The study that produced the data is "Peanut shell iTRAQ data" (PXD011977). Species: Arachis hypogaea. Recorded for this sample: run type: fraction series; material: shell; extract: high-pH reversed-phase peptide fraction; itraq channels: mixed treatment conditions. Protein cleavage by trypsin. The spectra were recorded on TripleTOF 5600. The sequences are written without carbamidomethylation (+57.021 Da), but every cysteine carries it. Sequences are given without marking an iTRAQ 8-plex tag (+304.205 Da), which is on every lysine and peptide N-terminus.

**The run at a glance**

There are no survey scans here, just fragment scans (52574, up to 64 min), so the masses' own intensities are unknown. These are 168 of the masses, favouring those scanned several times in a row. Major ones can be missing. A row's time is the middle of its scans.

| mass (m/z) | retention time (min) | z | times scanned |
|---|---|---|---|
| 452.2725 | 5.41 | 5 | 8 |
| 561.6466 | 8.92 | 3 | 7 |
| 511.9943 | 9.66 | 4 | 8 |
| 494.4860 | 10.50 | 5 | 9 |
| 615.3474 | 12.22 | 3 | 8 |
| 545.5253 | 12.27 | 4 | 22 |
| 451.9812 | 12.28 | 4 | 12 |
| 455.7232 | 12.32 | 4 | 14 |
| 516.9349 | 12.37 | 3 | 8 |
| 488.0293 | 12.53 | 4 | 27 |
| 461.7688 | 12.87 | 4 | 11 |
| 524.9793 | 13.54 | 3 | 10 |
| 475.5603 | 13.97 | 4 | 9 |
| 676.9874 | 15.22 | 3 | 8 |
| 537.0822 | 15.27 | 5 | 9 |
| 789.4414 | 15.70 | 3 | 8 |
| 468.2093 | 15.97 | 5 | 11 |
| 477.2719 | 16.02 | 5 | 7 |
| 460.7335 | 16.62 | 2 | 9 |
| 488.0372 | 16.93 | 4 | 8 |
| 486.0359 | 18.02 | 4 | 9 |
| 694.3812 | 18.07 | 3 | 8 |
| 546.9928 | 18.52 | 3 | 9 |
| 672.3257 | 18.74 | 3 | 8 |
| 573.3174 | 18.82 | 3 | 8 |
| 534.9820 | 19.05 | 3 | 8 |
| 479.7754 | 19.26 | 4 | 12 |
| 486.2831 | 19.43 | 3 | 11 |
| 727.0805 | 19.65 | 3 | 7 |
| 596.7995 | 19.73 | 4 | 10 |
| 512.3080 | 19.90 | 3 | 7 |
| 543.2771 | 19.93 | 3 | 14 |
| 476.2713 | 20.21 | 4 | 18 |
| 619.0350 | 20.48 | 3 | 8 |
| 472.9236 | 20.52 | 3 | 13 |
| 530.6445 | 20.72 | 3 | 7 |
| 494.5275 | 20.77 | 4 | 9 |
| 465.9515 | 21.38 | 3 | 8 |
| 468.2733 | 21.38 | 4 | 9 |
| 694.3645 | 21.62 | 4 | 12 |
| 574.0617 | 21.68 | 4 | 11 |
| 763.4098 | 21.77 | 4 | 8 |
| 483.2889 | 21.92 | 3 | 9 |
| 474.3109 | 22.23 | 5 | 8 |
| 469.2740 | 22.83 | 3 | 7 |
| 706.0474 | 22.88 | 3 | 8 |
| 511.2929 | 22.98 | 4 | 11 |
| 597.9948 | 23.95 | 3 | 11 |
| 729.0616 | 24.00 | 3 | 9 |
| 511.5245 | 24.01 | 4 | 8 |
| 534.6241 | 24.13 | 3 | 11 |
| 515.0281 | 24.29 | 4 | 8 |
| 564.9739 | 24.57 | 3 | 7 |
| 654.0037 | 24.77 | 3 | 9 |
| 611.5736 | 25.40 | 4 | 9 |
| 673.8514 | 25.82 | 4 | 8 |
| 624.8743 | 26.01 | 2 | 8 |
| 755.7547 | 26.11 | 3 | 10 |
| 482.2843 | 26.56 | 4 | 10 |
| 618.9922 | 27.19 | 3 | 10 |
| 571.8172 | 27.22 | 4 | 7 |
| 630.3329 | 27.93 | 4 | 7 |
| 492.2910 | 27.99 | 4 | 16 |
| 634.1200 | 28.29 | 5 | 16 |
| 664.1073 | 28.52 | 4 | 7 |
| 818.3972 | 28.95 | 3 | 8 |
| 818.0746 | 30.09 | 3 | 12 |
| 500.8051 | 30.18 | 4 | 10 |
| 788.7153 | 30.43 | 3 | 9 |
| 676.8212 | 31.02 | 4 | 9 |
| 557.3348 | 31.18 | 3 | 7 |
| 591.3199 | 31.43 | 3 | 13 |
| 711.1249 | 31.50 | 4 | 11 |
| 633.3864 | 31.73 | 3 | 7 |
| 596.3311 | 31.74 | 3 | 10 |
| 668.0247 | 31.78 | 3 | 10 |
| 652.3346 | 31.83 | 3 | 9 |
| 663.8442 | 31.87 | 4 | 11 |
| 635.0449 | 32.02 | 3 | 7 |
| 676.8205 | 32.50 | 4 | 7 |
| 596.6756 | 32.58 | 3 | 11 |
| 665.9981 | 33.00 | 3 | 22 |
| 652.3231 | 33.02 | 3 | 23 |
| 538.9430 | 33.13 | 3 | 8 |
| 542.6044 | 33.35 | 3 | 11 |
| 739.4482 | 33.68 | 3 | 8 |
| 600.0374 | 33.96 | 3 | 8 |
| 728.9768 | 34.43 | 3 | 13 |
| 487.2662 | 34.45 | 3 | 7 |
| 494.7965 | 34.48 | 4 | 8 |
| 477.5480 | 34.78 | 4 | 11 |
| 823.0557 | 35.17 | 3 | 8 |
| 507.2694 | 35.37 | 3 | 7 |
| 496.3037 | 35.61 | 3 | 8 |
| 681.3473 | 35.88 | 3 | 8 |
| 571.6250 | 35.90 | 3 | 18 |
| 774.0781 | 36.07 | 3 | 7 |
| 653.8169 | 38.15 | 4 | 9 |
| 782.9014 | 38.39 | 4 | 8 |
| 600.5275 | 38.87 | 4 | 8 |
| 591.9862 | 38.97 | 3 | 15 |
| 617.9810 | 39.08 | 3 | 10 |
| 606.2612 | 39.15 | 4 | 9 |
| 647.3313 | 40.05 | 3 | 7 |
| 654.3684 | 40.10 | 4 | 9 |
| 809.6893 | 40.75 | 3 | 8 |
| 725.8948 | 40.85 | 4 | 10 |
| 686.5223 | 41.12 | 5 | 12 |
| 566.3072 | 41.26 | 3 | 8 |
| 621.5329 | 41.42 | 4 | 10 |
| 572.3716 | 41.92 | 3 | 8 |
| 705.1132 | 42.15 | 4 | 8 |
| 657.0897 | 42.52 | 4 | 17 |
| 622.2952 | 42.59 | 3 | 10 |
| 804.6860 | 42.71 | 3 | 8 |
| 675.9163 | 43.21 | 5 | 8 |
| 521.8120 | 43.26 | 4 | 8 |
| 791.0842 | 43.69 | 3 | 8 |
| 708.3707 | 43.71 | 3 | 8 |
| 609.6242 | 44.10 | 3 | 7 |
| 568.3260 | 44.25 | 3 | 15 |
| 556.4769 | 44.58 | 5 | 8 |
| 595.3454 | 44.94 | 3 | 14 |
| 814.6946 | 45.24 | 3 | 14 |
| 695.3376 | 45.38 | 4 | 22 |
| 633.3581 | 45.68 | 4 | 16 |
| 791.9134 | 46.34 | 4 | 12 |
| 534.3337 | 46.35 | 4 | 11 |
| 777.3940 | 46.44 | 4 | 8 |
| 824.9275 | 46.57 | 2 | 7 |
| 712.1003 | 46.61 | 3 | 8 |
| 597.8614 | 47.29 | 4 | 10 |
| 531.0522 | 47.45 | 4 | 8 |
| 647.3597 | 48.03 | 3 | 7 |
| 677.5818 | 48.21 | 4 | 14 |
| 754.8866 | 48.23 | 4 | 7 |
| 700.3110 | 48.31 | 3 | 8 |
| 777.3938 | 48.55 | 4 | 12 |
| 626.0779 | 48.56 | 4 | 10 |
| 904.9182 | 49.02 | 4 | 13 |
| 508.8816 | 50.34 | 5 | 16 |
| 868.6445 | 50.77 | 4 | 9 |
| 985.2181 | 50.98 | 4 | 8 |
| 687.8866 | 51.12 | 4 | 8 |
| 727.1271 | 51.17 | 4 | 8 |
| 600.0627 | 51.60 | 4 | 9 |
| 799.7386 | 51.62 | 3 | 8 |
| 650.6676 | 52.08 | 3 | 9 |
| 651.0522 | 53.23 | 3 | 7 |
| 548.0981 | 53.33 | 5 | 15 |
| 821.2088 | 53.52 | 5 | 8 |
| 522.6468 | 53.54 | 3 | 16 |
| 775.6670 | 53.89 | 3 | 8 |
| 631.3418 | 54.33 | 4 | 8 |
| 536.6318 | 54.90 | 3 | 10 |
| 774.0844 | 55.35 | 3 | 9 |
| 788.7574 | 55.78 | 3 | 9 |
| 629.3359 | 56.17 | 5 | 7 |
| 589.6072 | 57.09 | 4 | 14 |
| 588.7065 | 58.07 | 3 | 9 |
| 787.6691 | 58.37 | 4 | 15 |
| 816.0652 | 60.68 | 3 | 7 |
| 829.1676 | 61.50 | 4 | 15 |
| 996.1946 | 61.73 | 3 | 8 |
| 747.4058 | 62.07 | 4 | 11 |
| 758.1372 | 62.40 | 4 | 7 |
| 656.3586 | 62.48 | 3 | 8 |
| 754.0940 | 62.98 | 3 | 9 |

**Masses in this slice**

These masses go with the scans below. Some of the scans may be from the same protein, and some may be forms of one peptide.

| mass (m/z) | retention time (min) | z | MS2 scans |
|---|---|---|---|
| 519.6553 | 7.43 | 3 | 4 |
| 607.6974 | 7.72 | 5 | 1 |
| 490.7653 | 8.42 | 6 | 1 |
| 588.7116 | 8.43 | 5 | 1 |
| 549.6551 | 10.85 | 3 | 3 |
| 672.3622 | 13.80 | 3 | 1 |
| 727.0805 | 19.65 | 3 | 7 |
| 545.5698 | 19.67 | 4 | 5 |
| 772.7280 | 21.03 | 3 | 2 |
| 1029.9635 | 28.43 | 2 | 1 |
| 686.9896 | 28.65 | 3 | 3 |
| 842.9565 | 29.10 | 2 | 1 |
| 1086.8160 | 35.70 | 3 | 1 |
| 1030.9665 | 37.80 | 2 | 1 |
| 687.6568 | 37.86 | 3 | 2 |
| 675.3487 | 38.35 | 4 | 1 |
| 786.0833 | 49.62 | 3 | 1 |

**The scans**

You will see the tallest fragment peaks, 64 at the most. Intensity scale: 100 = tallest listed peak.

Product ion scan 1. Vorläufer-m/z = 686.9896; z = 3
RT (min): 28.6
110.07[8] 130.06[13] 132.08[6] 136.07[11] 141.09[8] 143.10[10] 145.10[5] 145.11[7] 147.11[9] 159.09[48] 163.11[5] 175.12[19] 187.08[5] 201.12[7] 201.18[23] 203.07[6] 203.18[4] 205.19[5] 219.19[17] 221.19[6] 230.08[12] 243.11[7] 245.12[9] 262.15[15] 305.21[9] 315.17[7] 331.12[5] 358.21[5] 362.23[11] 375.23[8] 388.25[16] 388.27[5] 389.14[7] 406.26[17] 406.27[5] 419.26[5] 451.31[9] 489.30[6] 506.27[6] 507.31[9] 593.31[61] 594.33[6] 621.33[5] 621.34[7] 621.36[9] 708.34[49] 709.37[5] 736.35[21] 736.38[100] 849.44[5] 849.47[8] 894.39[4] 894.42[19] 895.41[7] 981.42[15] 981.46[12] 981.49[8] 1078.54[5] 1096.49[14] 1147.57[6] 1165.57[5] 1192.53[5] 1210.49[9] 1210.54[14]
Putative peptide: TTNDINDSWDSMISR (prob. 0.99)
Protein: Alpha-galactosidase (Ahy_B10g102261, A0A444X1J3)
Peak labels: 175.12: y1; 262.15: y2; 375.23: y3; 506.27: y4; 593.31: y5; 708.34: y6; 894.42: y7; 981.46: y8; 1096.49: y9; 1210.49: y10; 406.26: b1; 507.31: b2; 621.34: b3; 736.38: b4; 849.47: b5; 1078.54: b7; 1165.57: b8; 245.12: y2-17; 358.21: y3-17; 1192.53: y10-18; 489.30: b2-18; 1147.57: b8-18; 203.07: internal DS; 230.08: internal ND; 159.09: immonium W

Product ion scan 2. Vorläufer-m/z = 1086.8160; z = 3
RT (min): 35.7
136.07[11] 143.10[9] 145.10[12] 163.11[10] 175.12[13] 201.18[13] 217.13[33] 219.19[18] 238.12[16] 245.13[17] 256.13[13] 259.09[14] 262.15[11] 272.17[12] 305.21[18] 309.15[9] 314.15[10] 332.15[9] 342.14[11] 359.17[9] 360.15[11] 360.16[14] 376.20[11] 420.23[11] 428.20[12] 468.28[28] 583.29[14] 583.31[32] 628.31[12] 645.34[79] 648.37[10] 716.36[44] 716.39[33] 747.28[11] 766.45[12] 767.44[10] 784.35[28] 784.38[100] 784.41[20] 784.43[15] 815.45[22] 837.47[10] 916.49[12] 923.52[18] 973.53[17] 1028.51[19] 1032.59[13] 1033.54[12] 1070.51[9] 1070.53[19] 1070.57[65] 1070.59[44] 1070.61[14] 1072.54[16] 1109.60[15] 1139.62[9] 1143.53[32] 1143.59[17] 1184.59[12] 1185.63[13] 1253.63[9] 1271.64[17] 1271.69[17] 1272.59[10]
Putative peptide: YDSNPFDEEEVNPFSNPGTVAPATNSR (prob. 0.99)
Protein: Secretory carrier-associated membrane protein (Ahy_A03g011671, A0A445DRE2)
Peak labels: 175.12: y1; 262.15: y2; 376.20: y3; 645.34: y6; 716.36: y7; 815.45: y8; 916.49: y9; 973.53: y10; 1070.57: y11; 1184.59: y12; 1271.64: y13; 468.28: b1; 583.31: b2; 784.38: b4; 1028.51: b6; 1143.53: b7; 1272.59: b8; 245.13: y2-17; 359.17: y3-17; 628.31: y6-17; 1253.63: y13-18; 747.28: internal PFDEEE; 136.07: immonium Y

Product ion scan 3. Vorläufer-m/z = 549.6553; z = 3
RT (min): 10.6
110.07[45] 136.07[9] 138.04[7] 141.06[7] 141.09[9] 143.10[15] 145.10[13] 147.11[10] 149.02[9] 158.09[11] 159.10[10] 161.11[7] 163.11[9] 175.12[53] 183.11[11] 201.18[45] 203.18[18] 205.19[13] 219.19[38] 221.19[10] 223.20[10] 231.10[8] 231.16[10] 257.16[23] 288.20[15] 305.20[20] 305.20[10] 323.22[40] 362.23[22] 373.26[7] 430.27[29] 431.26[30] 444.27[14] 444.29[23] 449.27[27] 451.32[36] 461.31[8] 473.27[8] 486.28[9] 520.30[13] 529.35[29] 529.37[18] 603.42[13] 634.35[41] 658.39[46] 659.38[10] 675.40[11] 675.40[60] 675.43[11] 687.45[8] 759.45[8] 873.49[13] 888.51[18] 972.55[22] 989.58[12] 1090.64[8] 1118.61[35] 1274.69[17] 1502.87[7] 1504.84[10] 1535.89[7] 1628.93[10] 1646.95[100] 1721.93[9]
Putative peptide: RVDVNTEVGVVR (prob. 0.99)
Protein: DNA-directed RNA polymerase subunit beta (Ahy_A10g051073, A0A445BBG2)
Peak labels: 175.12: y1; 373.26: y3; 430.27: y4; 529.35: y5; 658.39: y6; 759.45: y7; 873.49: y8; 972.55: y9; 461.31: b1; 231.16: b1^2; 675.40: b3; 888.51: b5; 989.58: b6; 1118.61: b7; 1274.69: b9; 158.09: y1-17; 257.16: y2-17; 486.28: b6-18^2; 1646.95: precursor

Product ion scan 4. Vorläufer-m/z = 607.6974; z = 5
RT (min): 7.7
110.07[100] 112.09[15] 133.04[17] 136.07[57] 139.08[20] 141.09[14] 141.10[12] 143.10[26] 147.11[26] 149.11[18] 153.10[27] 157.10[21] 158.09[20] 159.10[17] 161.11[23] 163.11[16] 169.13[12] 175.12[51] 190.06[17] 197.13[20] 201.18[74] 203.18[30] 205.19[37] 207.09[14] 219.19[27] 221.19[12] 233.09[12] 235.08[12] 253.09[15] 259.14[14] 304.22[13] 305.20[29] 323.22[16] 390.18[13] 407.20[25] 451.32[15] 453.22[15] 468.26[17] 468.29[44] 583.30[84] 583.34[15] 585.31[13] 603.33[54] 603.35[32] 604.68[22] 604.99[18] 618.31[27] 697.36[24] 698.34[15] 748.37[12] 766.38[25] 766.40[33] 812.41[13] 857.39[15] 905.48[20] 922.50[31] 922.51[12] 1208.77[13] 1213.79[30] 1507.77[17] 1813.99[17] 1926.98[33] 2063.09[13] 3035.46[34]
Putative peptide: YDNCNHDGSKPTDRYPVMTR (prob. 0.99)
Protein: a variant or close relative of Alpha-galactosidase (Ahy_B10g102261, A0A444X1J3)
Peak labels: 175.12: y1; 407.20: y3; 603.33: y5; 766.40: y6; 922.50: y7; 618.31: y10^2; 1926.98: y14; 583.30: b2; 857.39: b4; 158.09: y1-17; 259.14: y2-17; 390.18: y3-17; 585.31: y5-18; 905.48: y7-17; 169.13: internal PV-28; 197.13: internal PV; 110.07: immonium H; 112.09: immonium R-17; 136.07: immonium Y

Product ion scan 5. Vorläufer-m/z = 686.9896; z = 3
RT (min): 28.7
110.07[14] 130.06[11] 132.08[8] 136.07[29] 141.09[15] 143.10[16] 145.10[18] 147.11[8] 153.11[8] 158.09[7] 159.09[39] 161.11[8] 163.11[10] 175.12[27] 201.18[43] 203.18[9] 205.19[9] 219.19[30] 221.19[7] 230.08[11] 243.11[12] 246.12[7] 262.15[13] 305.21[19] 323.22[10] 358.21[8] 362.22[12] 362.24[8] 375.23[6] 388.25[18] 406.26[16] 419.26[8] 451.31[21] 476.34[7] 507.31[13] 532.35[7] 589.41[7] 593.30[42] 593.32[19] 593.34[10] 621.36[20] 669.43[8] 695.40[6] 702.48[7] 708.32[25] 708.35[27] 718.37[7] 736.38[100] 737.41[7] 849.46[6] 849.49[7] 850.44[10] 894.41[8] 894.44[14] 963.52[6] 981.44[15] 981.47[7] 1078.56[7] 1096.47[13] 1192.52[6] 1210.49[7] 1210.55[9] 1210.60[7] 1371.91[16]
The same precursor as scan 1 and at about the same time. Recurring here: that scan's b5, y1, y2, y3, y5, y7, y9 and y10.
Putative peptide: TTNDINDSWDSMISR (prob. 0.99)
Protein: Alpha-galactosidase (Ahy_B10g102261, A0A444X1J3)
Peak labels: 175.12: y1; 262.15: y2; 375.23: y3; 593.30: y5; 894.41: y7; 981.44: y8; 1096.47: y9; 1210.49: y10; 406.26: b1; 507.31: b2; 621.36: b3; 736.38: b4; 849.46: b5; 963.52: b6; 158.09: y1-17; 358.21: y3-17; 1192.52: y10-18; 718.37: b4-18; 159.09: immonium W; 305.21: whole tag

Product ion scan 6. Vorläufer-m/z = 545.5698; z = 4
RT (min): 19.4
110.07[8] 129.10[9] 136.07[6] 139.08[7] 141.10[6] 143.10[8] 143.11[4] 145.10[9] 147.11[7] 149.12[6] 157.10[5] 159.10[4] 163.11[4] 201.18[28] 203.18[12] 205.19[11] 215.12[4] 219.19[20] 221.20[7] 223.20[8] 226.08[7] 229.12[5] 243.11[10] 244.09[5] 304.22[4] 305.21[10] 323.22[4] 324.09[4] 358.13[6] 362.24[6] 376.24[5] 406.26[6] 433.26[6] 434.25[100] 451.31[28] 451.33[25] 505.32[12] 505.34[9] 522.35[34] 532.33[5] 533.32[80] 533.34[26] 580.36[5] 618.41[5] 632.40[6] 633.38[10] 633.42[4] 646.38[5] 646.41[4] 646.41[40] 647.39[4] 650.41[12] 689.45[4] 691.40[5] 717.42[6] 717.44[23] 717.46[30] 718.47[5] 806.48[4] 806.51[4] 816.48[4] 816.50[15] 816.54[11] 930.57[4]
Putative peptide: EVIAVNQDSLGVQAK (prob. 0.99)
Protein: Alpha-galactosidase (Ahy_B10g102261, A0A444X1J3)
Peak labels: 451.31: y1; 522.35: y2; 650.41: y3; 806.51: y5; 434.25: b1; 533.32: b2; 646.41: b3; 717.44: b4; 816.50: b5; 930.57: b6; 632.40: y3-18; 633.38: y3-17; 406.26: a1; 505.32: a2; 618.41: a3; 689.45: a4; 129.10: internal GV-28; 157.10: internal GV; 243.11: internal NQ; 244.09: internal QD; 358.13: internal NQD; 305.21: whole tag

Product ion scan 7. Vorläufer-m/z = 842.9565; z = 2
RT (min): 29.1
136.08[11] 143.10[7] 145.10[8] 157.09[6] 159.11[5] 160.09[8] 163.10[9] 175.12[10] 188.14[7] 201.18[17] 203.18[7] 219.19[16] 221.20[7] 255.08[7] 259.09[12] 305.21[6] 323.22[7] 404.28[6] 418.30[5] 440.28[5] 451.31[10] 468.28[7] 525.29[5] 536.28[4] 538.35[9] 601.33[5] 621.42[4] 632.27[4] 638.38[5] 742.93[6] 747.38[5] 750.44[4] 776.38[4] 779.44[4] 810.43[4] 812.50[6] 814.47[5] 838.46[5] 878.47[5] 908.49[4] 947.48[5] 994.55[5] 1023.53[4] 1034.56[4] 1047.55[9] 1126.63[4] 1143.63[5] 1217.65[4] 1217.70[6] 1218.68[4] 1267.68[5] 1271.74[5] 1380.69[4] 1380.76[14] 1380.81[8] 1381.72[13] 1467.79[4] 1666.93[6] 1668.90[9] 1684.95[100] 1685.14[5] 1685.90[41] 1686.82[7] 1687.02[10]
Putative peptide: not identified

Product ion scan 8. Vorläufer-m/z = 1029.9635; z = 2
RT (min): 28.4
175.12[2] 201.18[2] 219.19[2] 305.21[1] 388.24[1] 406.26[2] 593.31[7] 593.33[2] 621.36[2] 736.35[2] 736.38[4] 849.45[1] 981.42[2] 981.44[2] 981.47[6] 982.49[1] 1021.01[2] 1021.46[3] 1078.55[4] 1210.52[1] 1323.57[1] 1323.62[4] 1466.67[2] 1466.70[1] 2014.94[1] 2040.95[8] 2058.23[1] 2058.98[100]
The same neutral mass as scan 1, in a different charge state and at about the same time. Shared peaks include scan 1's b1, b4, b5, b7, y1, y5 and y10.
Putative peptide: TTNDINDSWDSMISR (prob. 0.99)
Protein: Alpha-galactosidase (Ahy_B10g102261, A0A444X1J3)
Peak labels: 175.12: y1; 593.31: y5; 981.44: y8; 1210.52: y10; 1323.62: y11; 406.26: b1; 621.36: b3; 736.38: b4; 849.45: b5; 1078.55: b7; 1466.67: b10; 1021.46: precursor-17^2; 2058.98: precursor

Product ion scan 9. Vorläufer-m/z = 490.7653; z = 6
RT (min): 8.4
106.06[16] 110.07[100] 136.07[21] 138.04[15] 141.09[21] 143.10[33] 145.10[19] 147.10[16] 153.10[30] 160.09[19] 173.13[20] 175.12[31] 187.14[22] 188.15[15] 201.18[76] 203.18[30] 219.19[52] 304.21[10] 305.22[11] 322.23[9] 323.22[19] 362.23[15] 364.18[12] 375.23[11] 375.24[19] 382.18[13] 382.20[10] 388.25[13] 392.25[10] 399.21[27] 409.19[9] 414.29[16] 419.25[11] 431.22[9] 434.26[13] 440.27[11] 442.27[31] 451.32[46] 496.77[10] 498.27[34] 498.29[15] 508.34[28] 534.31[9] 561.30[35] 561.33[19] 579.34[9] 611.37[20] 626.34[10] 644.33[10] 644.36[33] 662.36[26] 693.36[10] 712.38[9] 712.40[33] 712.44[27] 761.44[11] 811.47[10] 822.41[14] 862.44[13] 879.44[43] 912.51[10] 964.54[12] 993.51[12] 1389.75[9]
Putative peptide: HHNEGIVLATHQQQQGSDFGK (prob. 0.90)
Protein: Fiber protein Fb34 (Ahy_B09g099895, A0A444XW64)
Peak labels: 451.32: y1; 508.34: y2; 442.27: b1; 579.34: b2; 693.36: b3; 822.41: b4; 879.44: b5; 496.77: b6^2; 561.33: b2-18; 431.22: b5-18^2; 110.07: immonium H

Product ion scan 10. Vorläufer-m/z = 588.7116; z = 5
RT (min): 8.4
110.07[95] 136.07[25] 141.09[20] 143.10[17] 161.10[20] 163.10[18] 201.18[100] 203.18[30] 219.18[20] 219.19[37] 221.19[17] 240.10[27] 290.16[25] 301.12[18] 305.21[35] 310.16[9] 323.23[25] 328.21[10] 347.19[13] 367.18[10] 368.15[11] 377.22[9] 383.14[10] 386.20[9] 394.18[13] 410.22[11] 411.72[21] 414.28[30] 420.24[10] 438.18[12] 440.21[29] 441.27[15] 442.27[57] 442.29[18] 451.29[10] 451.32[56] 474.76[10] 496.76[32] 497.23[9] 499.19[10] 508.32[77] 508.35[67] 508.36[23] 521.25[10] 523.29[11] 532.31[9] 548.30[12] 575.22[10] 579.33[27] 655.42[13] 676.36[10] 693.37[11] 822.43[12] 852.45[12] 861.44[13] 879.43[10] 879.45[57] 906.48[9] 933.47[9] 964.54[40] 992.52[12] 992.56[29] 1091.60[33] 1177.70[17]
Same neutral mass as scan 9, at another charge and at about the same time. The peaks in common include scan 9's b1, b2, b3, b5, b6^2, y1 and y2.
Putative peptide: HHNEGIVLATHQQQQGSDFGK (prob. 0.99)
Protein: Fiber protein Fb34 (Ahy_B09g099895, A0A444XW64)
Peak labels: 451.32: y1; 508.35: y2; 655.42: y3; 328.21: y3^2; 442.27: b1; 579.33: b2; 693.37: b3; 347.19: b3^2; 411.72: b4^2; 879.43: b5; 992.52: b6; 496.76: b6^2; 1091.60: b7; 420.24: y5-18^2; 861.44: b5-18; 414.28: a1; 394.18: internal HQQ; 110.07: immonium H

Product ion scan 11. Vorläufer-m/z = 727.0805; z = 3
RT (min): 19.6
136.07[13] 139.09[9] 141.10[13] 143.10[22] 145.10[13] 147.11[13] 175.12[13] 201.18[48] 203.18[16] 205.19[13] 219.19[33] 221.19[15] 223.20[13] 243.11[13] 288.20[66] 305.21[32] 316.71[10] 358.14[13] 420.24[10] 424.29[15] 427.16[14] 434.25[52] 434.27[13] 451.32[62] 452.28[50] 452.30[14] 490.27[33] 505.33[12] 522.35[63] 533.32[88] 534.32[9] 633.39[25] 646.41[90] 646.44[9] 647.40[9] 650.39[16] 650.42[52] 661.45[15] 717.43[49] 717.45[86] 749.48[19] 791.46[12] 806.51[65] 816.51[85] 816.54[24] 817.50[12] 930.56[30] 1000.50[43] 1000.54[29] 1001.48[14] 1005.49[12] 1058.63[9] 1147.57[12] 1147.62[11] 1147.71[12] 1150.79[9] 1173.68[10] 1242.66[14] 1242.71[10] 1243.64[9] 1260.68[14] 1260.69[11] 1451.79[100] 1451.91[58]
The same neutral mass as scan 6, in a different charge state and at about the same time. Shared peaks include scan 6's b3, b4, b5, b6, y1, y2, y3 and y5.
Putative peptide: EVIAVNQDSLGVQAK (prob. 0.99)
Protein: Alpha-galactosidase (Ahy_B10g102261, A0A444X1J3)
Peak labels: 451.32: y1; 522.35: y2; 650.42: y3; 749.48: y4; 806.51: y5; 434.25: b1; 533.32: b2; 646.41: b3; 717.45: b4; 816.51: b5; 930.56: b6; 1058.63: b7; 1260.68: b9; 633.39: y3-17; 1242.66: b9-18; 1243.64: b9-17; 505.33: a2; 243.11: internal NQ; 358.14: internal NQD

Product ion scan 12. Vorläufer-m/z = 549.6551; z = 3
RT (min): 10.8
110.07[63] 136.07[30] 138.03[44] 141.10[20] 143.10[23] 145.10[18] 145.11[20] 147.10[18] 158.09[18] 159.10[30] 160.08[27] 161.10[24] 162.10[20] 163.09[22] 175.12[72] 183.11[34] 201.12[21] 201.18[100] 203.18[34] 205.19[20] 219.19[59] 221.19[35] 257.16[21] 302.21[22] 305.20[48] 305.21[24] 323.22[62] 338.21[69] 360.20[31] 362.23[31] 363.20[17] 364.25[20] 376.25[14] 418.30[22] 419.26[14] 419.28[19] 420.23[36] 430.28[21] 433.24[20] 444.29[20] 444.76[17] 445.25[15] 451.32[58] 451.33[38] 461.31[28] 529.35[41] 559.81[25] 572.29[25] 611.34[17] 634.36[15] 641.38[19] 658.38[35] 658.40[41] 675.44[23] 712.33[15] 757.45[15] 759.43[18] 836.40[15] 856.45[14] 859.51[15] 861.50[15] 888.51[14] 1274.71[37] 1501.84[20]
The same precursor as scan 3 and at about the same time. Shared peaks include that scan's b1, b5, b9, y1, y4, y5, y6 and y7.
Putative peptide: RVDVNTEVGVVR (prob. 0.99)
Protein: DNA-directed RNA polymerase subunit beta (Ahy_A10g051073, A0A445BBG2)
Peak labels: 175.12: y1; 430.28: y4; 529.35: y5; 658.40: y6; 759.43: y7; 363.20: y10^3; 461.31: b1; 338.21: b3^2; 888.51: b5; 444.76: b5^2; 559.81: b7^2; 1274.71: b9; 158.09: y1-17; 257.16: y2-17; 856.45: y8-17; 658.38: b3-17; 757.45: b4-17; 305.21: whole tag

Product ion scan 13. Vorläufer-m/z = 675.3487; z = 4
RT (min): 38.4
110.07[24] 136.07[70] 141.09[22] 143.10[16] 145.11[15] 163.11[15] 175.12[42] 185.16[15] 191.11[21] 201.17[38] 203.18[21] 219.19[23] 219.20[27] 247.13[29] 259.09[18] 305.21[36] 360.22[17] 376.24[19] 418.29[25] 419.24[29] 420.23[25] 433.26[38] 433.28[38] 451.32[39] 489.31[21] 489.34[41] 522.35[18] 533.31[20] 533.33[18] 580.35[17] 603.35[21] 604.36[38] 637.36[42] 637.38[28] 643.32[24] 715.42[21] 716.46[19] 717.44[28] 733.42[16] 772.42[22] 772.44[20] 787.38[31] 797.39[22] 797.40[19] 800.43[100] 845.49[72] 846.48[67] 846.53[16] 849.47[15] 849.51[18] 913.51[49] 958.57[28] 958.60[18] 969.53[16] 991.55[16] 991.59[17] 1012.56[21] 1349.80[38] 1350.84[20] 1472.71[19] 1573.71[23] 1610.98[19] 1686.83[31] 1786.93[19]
Putative peptide: QFGYIVLTTSAGIMDHEEARR (prob. 0.99)
Protein: 30S ribosomal protein S8, chloroplastic (Ahy_B09g100076, A0A444XVM3)
Peak labels: 175.12: y1; 797.40: y6; 1472.71: y13; 787.38: y14^2; 1686.83: y15; 433.28: b1; 580.35: b2; 637.36: b3; 800.43: b4; 913.51: b5; 1012.56: b6; 643.32: y5-17; 489.31: internal YIVL; 136.07: immonium Y

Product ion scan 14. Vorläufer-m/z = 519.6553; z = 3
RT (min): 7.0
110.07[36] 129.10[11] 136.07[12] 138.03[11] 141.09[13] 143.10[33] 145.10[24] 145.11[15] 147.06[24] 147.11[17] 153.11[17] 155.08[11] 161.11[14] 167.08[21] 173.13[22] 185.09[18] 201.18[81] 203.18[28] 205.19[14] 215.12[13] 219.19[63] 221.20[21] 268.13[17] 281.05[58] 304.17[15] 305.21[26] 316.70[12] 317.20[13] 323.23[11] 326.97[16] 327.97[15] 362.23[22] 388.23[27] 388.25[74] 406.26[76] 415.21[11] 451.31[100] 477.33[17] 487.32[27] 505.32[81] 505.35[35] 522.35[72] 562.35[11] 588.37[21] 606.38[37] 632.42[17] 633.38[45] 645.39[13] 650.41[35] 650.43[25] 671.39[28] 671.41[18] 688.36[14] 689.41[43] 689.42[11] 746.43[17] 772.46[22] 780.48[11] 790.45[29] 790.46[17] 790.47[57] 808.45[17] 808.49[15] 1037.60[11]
Putative peptide: TVTTTVQAK (prob. 0.99)
Protein: Uncharacterized protein (Ahy_A07g036459, A0A445CG83)
Peak labels: 451.31: y1; 522.35: y2; 650.41: y3; 406.26: b1; 505.32: b2; 606.38: b3; 808.49: b5; 633.38: y3-17; 317.20: y3-17^2; 487.32: b2-18; 588.37: b3-18; 689.42: b4-18; 790.46: b5-18; 477.33: a2; 305.21: whole tag

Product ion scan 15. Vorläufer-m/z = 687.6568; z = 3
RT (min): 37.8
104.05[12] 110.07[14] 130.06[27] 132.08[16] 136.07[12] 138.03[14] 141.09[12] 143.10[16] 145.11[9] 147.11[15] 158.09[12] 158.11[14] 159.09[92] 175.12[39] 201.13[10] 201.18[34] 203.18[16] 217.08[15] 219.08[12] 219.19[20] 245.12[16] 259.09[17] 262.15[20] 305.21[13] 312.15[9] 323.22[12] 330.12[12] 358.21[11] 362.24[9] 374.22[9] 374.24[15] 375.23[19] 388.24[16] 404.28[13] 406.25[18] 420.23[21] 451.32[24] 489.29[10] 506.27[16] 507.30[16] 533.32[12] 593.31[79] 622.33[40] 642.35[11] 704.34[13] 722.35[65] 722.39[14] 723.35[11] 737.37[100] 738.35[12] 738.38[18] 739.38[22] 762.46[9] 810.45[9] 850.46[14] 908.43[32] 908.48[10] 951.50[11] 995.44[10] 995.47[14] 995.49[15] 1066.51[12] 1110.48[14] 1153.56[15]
Putative peptide: TTN[Deamidated]DITDSWESMISR (prob. 0.99)
Protein: a variant or close relative of Alpha-galactosidase (Ahy_B10g102261, A0A444X1J3)
Peak labels: 175.12: y1; 262.15: y2; 375.23: y3; 506.27: y4; 593.31: y5; 722.35: y6; 908.43: y7; 995.47: y8; 1110.48: y9; 406.25: b1; 507.30: b2; 622.33: b3; 737.37: b4; 850.46: b5; 951.50: b6; 1066.51: b7; 1153.56: b8; 158.09: y1-17; 245.12: y2-17; 358.21: y3-17; 704.34: y6-18; 489.29: b2-18; 217.08: internal TN[Deamidated]; 219.08: internal SM; 104.05: immonium M; 159.09: immonium W

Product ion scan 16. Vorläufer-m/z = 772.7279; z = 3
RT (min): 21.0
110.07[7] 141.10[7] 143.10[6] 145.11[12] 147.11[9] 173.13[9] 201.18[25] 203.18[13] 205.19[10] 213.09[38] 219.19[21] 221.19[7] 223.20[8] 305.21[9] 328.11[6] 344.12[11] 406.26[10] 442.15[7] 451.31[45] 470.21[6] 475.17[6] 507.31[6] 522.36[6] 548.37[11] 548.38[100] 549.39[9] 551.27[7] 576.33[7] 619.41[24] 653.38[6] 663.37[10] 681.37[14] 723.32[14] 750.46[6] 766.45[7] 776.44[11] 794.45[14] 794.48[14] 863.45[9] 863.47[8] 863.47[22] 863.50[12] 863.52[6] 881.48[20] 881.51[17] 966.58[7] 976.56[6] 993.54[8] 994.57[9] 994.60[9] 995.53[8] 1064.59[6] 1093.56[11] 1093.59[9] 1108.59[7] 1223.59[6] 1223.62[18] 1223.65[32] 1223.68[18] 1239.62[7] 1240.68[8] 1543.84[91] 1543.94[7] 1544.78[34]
Putative peptide: TTSSISIGGDPDMMAPK (prob. 0.98)
Protein: Small ribosomal subunit protein uS10c (Ahy_B07g088805, A0A444YFE9)
Peak labels: 451.31: y1; 548.38: y2; 619.41: y3; 750.46: y4; 1093.56: y7; 406.26: b1; 507.31: b2; 681.37: b4; 794.45: b5; 881.48: b6; 994.57: b7; 1223.65: b10; 576.33: b3-18; 663.37: b4-18; 776.44: b5-18; 863.47: b6-18; 976.56: b7-18; 653.38: a4; 966.58: a7; 328.11: internal DPD; 475.17: internal PDMM; 305.21: whole tag

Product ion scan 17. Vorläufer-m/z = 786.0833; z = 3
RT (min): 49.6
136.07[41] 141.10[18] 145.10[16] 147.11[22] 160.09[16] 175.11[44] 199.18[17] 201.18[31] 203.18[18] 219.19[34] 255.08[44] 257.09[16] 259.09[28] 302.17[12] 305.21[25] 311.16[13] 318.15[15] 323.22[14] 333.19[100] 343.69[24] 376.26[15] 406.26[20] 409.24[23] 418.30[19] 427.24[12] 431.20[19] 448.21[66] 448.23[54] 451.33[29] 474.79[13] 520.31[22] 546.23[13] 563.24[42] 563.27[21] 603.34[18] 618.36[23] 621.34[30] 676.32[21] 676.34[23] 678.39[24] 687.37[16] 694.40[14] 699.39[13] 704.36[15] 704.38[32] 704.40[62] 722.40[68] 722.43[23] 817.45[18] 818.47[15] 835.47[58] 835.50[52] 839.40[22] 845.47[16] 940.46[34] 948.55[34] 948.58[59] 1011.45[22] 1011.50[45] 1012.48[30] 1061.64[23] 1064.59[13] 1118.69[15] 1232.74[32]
Putative peptide: TNTTILLGNIATYLN[Deamidated]DGTR (prob. 0.99)
Protein: Protein kinase domain-containing protein (Ahy_A09g043944, A0A445BJA7)
Peak labels: 333.19: y3; 448.21: y4; 563.24: y5; 676.32: y6; 839.40: y7; 940.46: y8; 406.26: b1; 520.31: b2; 621.34: b3; 722.40: b4; 948.58: b6; 1061.64: b7; 1118.69: b8; 1232.74: b9; 603.34: b3-18; 704.38: b4-18; 136.07: immonium Y

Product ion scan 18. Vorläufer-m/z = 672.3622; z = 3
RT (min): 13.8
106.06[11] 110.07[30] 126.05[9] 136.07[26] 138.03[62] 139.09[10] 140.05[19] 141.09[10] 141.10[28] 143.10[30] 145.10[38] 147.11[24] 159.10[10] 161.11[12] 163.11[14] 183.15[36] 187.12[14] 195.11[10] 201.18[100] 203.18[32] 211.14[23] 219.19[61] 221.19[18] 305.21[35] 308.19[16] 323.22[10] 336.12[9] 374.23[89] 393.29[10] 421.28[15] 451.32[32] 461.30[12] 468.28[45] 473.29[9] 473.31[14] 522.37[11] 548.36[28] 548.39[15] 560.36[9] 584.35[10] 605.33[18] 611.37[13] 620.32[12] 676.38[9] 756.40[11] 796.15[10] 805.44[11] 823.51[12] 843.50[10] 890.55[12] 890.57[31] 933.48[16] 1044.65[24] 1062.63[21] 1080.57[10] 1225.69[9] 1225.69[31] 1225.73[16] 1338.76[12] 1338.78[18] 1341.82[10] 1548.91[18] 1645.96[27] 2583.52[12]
Putative peptide: YHAEQFGLQDAK (prob. 0.90)
Protein: ubiquitinyl hydrolase 1 (Ahy_A07g031608, A0A445C4I0)
Peak labels: 451.32: y1; 468.28: b1; 605.33: b2; 676.38: b3; 933.48: b5; 110.07: immonium H; 136.07: immonium Y

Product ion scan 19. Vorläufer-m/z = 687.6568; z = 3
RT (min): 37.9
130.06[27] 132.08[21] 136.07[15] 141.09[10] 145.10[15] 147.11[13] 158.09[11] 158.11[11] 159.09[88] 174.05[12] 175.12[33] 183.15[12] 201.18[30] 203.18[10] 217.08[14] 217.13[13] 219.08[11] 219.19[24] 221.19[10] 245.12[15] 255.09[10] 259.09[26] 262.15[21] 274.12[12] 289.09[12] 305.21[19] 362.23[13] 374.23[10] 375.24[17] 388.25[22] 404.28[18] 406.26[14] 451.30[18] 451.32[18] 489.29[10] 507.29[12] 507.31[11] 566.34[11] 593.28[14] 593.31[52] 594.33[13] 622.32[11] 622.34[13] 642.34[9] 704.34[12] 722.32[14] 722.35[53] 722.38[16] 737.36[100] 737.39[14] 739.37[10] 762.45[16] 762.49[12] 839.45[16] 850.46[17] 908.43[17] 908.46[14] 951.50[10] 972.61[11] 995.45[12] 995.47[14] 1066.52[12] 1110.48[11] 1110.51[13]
The same precursor as scan 15 and at about the same time. Recurring here: scan 15's y1, y2, y3, y5, y6, y7, y8 and y9.
Putative peptide: TTN[Deamidated]DITDSWESMISR (prob. 0.99)
Protein: a variant or close relative of Alpha-galactosidase (Ahy_B10g102261, A0A444X1J3)
Peak labels: 175.12: y1; 262.15: y2; 375.24: y3; 593.31: y5; 722.35: y6; 908.43: y7; 995.45: y8; 1110.48: y9; 406.26: b1; 507.31: b2; 622.34: b3; 737.36: b4; 850.46: b5; 951.50: b6; 1066.52: b7; 245.12: y2-17; 704.34: y6-18; 489.29: b2-18; 217.08: internal TN[Deamidated]; 219.08: internal SM; 274.12: internal SW; 159.09: immonium W

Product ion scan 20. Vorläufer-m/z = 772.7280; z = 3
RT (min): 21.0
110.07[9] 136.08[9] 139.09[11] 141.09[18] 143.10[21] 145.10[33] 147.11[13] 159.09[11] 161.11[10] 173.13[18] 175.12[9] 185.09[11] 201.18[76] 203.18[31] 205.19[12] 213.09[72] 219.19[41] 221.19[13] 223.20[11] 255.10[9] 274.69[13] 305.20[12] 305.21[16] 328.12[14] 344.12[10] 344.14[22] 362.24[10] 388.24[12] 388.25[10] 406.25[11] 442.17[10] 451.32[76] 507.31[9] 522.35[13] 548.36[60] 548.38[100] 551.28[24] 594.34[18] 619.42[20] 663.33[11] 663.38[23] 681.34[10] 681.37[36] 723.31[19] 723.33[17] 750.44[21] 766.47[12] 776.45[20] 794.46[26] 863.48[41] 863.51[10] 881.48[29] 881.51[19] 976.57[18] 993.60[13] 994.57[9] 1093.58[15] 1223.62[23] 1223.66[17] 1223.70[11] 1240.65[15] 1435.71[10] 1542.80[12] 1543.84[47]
The same precursor as scan 16 and at about the same time. Recurring here: scan 16's b6, b7, b10, y1, y2, y3, y4 and y7.
Putative peptide: TTSSISIGGDPDMMAPK (prob. 0.99)
Protein: Small ribosomal subunit protein uS10c (Ahy_B07g088805, A0A444YFE9)
Peak labels: 451.32: y1; 548.38: y2; 274.69: y2^2; 619.42: y3; 750.44: y4; 1093.58: y7; 406.25: b1; 507.31: b2; 594.34: b3; 681.37: b4; 794.46: b5; 881.48: b6; 994.57: b7; 1223.66: b10; 1435.71: b12; 776.45: b5-18; 863.48: b6-18; 976.57: b7-18

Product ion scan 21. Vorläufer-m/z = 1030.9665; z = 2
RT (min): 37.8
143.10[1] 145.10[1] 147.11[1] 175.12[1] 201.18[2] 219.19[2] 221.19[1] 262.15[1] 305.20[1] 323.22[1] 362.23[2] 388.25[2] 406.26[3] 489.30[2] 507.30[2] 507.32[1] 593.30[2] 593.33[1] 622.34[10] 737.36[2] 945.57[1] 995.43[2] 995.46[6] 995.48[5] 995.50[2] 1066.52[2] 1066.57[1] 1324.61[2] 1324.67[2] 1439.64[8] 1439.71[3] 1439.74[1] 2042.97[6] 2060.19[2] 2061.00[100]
Putative peptide: TTN[Deamidated]DIN[Deamidated]DSWDSMISR (prob. 0.45); TTN[Deamidated]DINDSWDSMISR isolated at M+1 (prob. 0.35); other (prob. 0.20)
Protein: Alpha-galactosidase (Ahy_B10g102261, A0A444X1J3), if the peptide is right
Peak labels under the best match: 175.12: y1; 262.15: y2; 593.30: y5; 1324.61: y11; 406.26: b1; 622.34: b3; 737.36: b4; 489.30: b2-18

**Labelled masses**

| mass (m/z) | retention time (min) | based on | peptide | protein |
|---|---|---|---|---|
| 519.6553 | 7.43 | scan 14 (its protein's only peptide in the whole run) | TVTTTVQAK | Uncharacterized protein (A0A445CG83) (rests on one peptide) |
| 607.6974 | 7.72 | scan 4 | YDNCNHDGSKPTDRYPVMTR | a variant or close relative of Alpha-galactosidase (A0A444X1J3) |
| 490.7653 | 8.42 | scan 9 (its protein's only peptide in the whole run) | HHNEGIVLATHQQQQGSDFGK | Fiber protein Fb34 (A0A444XW64) (rests on one peptide) |
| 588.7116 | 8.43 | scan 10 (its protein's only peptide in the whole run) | HHNEGIVLATHQQQQGSDFGK | Fiber protein Fb34 (A0A444XW64) (rests on one peptide) |
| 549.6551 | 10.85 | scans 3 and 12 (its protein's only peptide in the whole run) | RVDVNTEVGVVR | DNA-directed RNA polymerase subunit beta (A0A445BBG2) (rests on one peptide) |
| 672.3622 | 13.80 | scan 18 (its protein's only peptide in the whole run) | YHAEQFGLQDAK | ubiquitinyl hydrolase 1 (A0A445C4I0) (rests on one peptide) |
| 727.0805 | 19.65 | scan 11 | EVIAVNQDSLGVQAK | Alpha-galactosidase (A0A444X1J3) |
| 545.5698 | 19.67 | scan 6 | EVIAVNQDSLGVQAK | Alpha-galactosidase (A0A444X1J3) |
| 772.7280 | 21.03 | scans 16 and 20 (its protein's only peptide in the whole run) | TTSSISIGGDPDMMAPK | Small ribosomal subunit protein uS10c (A0A444YFE9) (rests on one peptide) |
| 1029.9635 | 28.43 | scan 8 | TTNDINDSWDSMISR | Alpha-galactosidase (A0A444X1J3) |
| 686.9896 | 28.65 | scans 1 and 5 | TTNDINDSWDSMISR | Alpha-galactosidase (A0A444X1J3) |
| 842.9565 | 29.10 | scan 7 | unknown | - |
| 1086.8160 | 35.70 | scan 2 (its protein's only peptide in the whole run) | YDSNPFDEEEVNPFSNPGTVAPATNSR | Secretory carrier-associated membrane protein (A0A445DRE2) (rests on one peptide) |
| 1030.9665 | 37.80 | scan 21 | TTN[Deamidated]DIN[Deamidated]DSWDSMISR (only a guess) | Alpha-galactosidase (A0A444X1J3), if the peptide is right |
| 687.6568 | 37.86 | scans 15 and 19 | TTN[Deamidated]DITDSWESMISR | a variant or close relative of Alpha-galactosidase (A0A444X1J3) |
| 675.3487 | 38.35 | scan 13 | QFGYIVLTTSAGIMDHEEARR | 30S ribosomal protein S8, chloroplastic (A0A444XVM3) |
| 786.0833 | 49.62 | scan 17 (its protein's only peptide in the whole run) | TNTTILLGNIATYLN[Deamidated]DGTR | Protein kinase domain-containing protein (A0A445BJA7) (rests on one peptide) |

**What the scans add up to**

- Scans 1, 4, 5, 6, 8, 11, 15 and 19: 4 peptides of Alpha-galactosidase (Ahy_B10g102261, A0A444X1J3) or of its close relatives. Scan 21 may belong here too.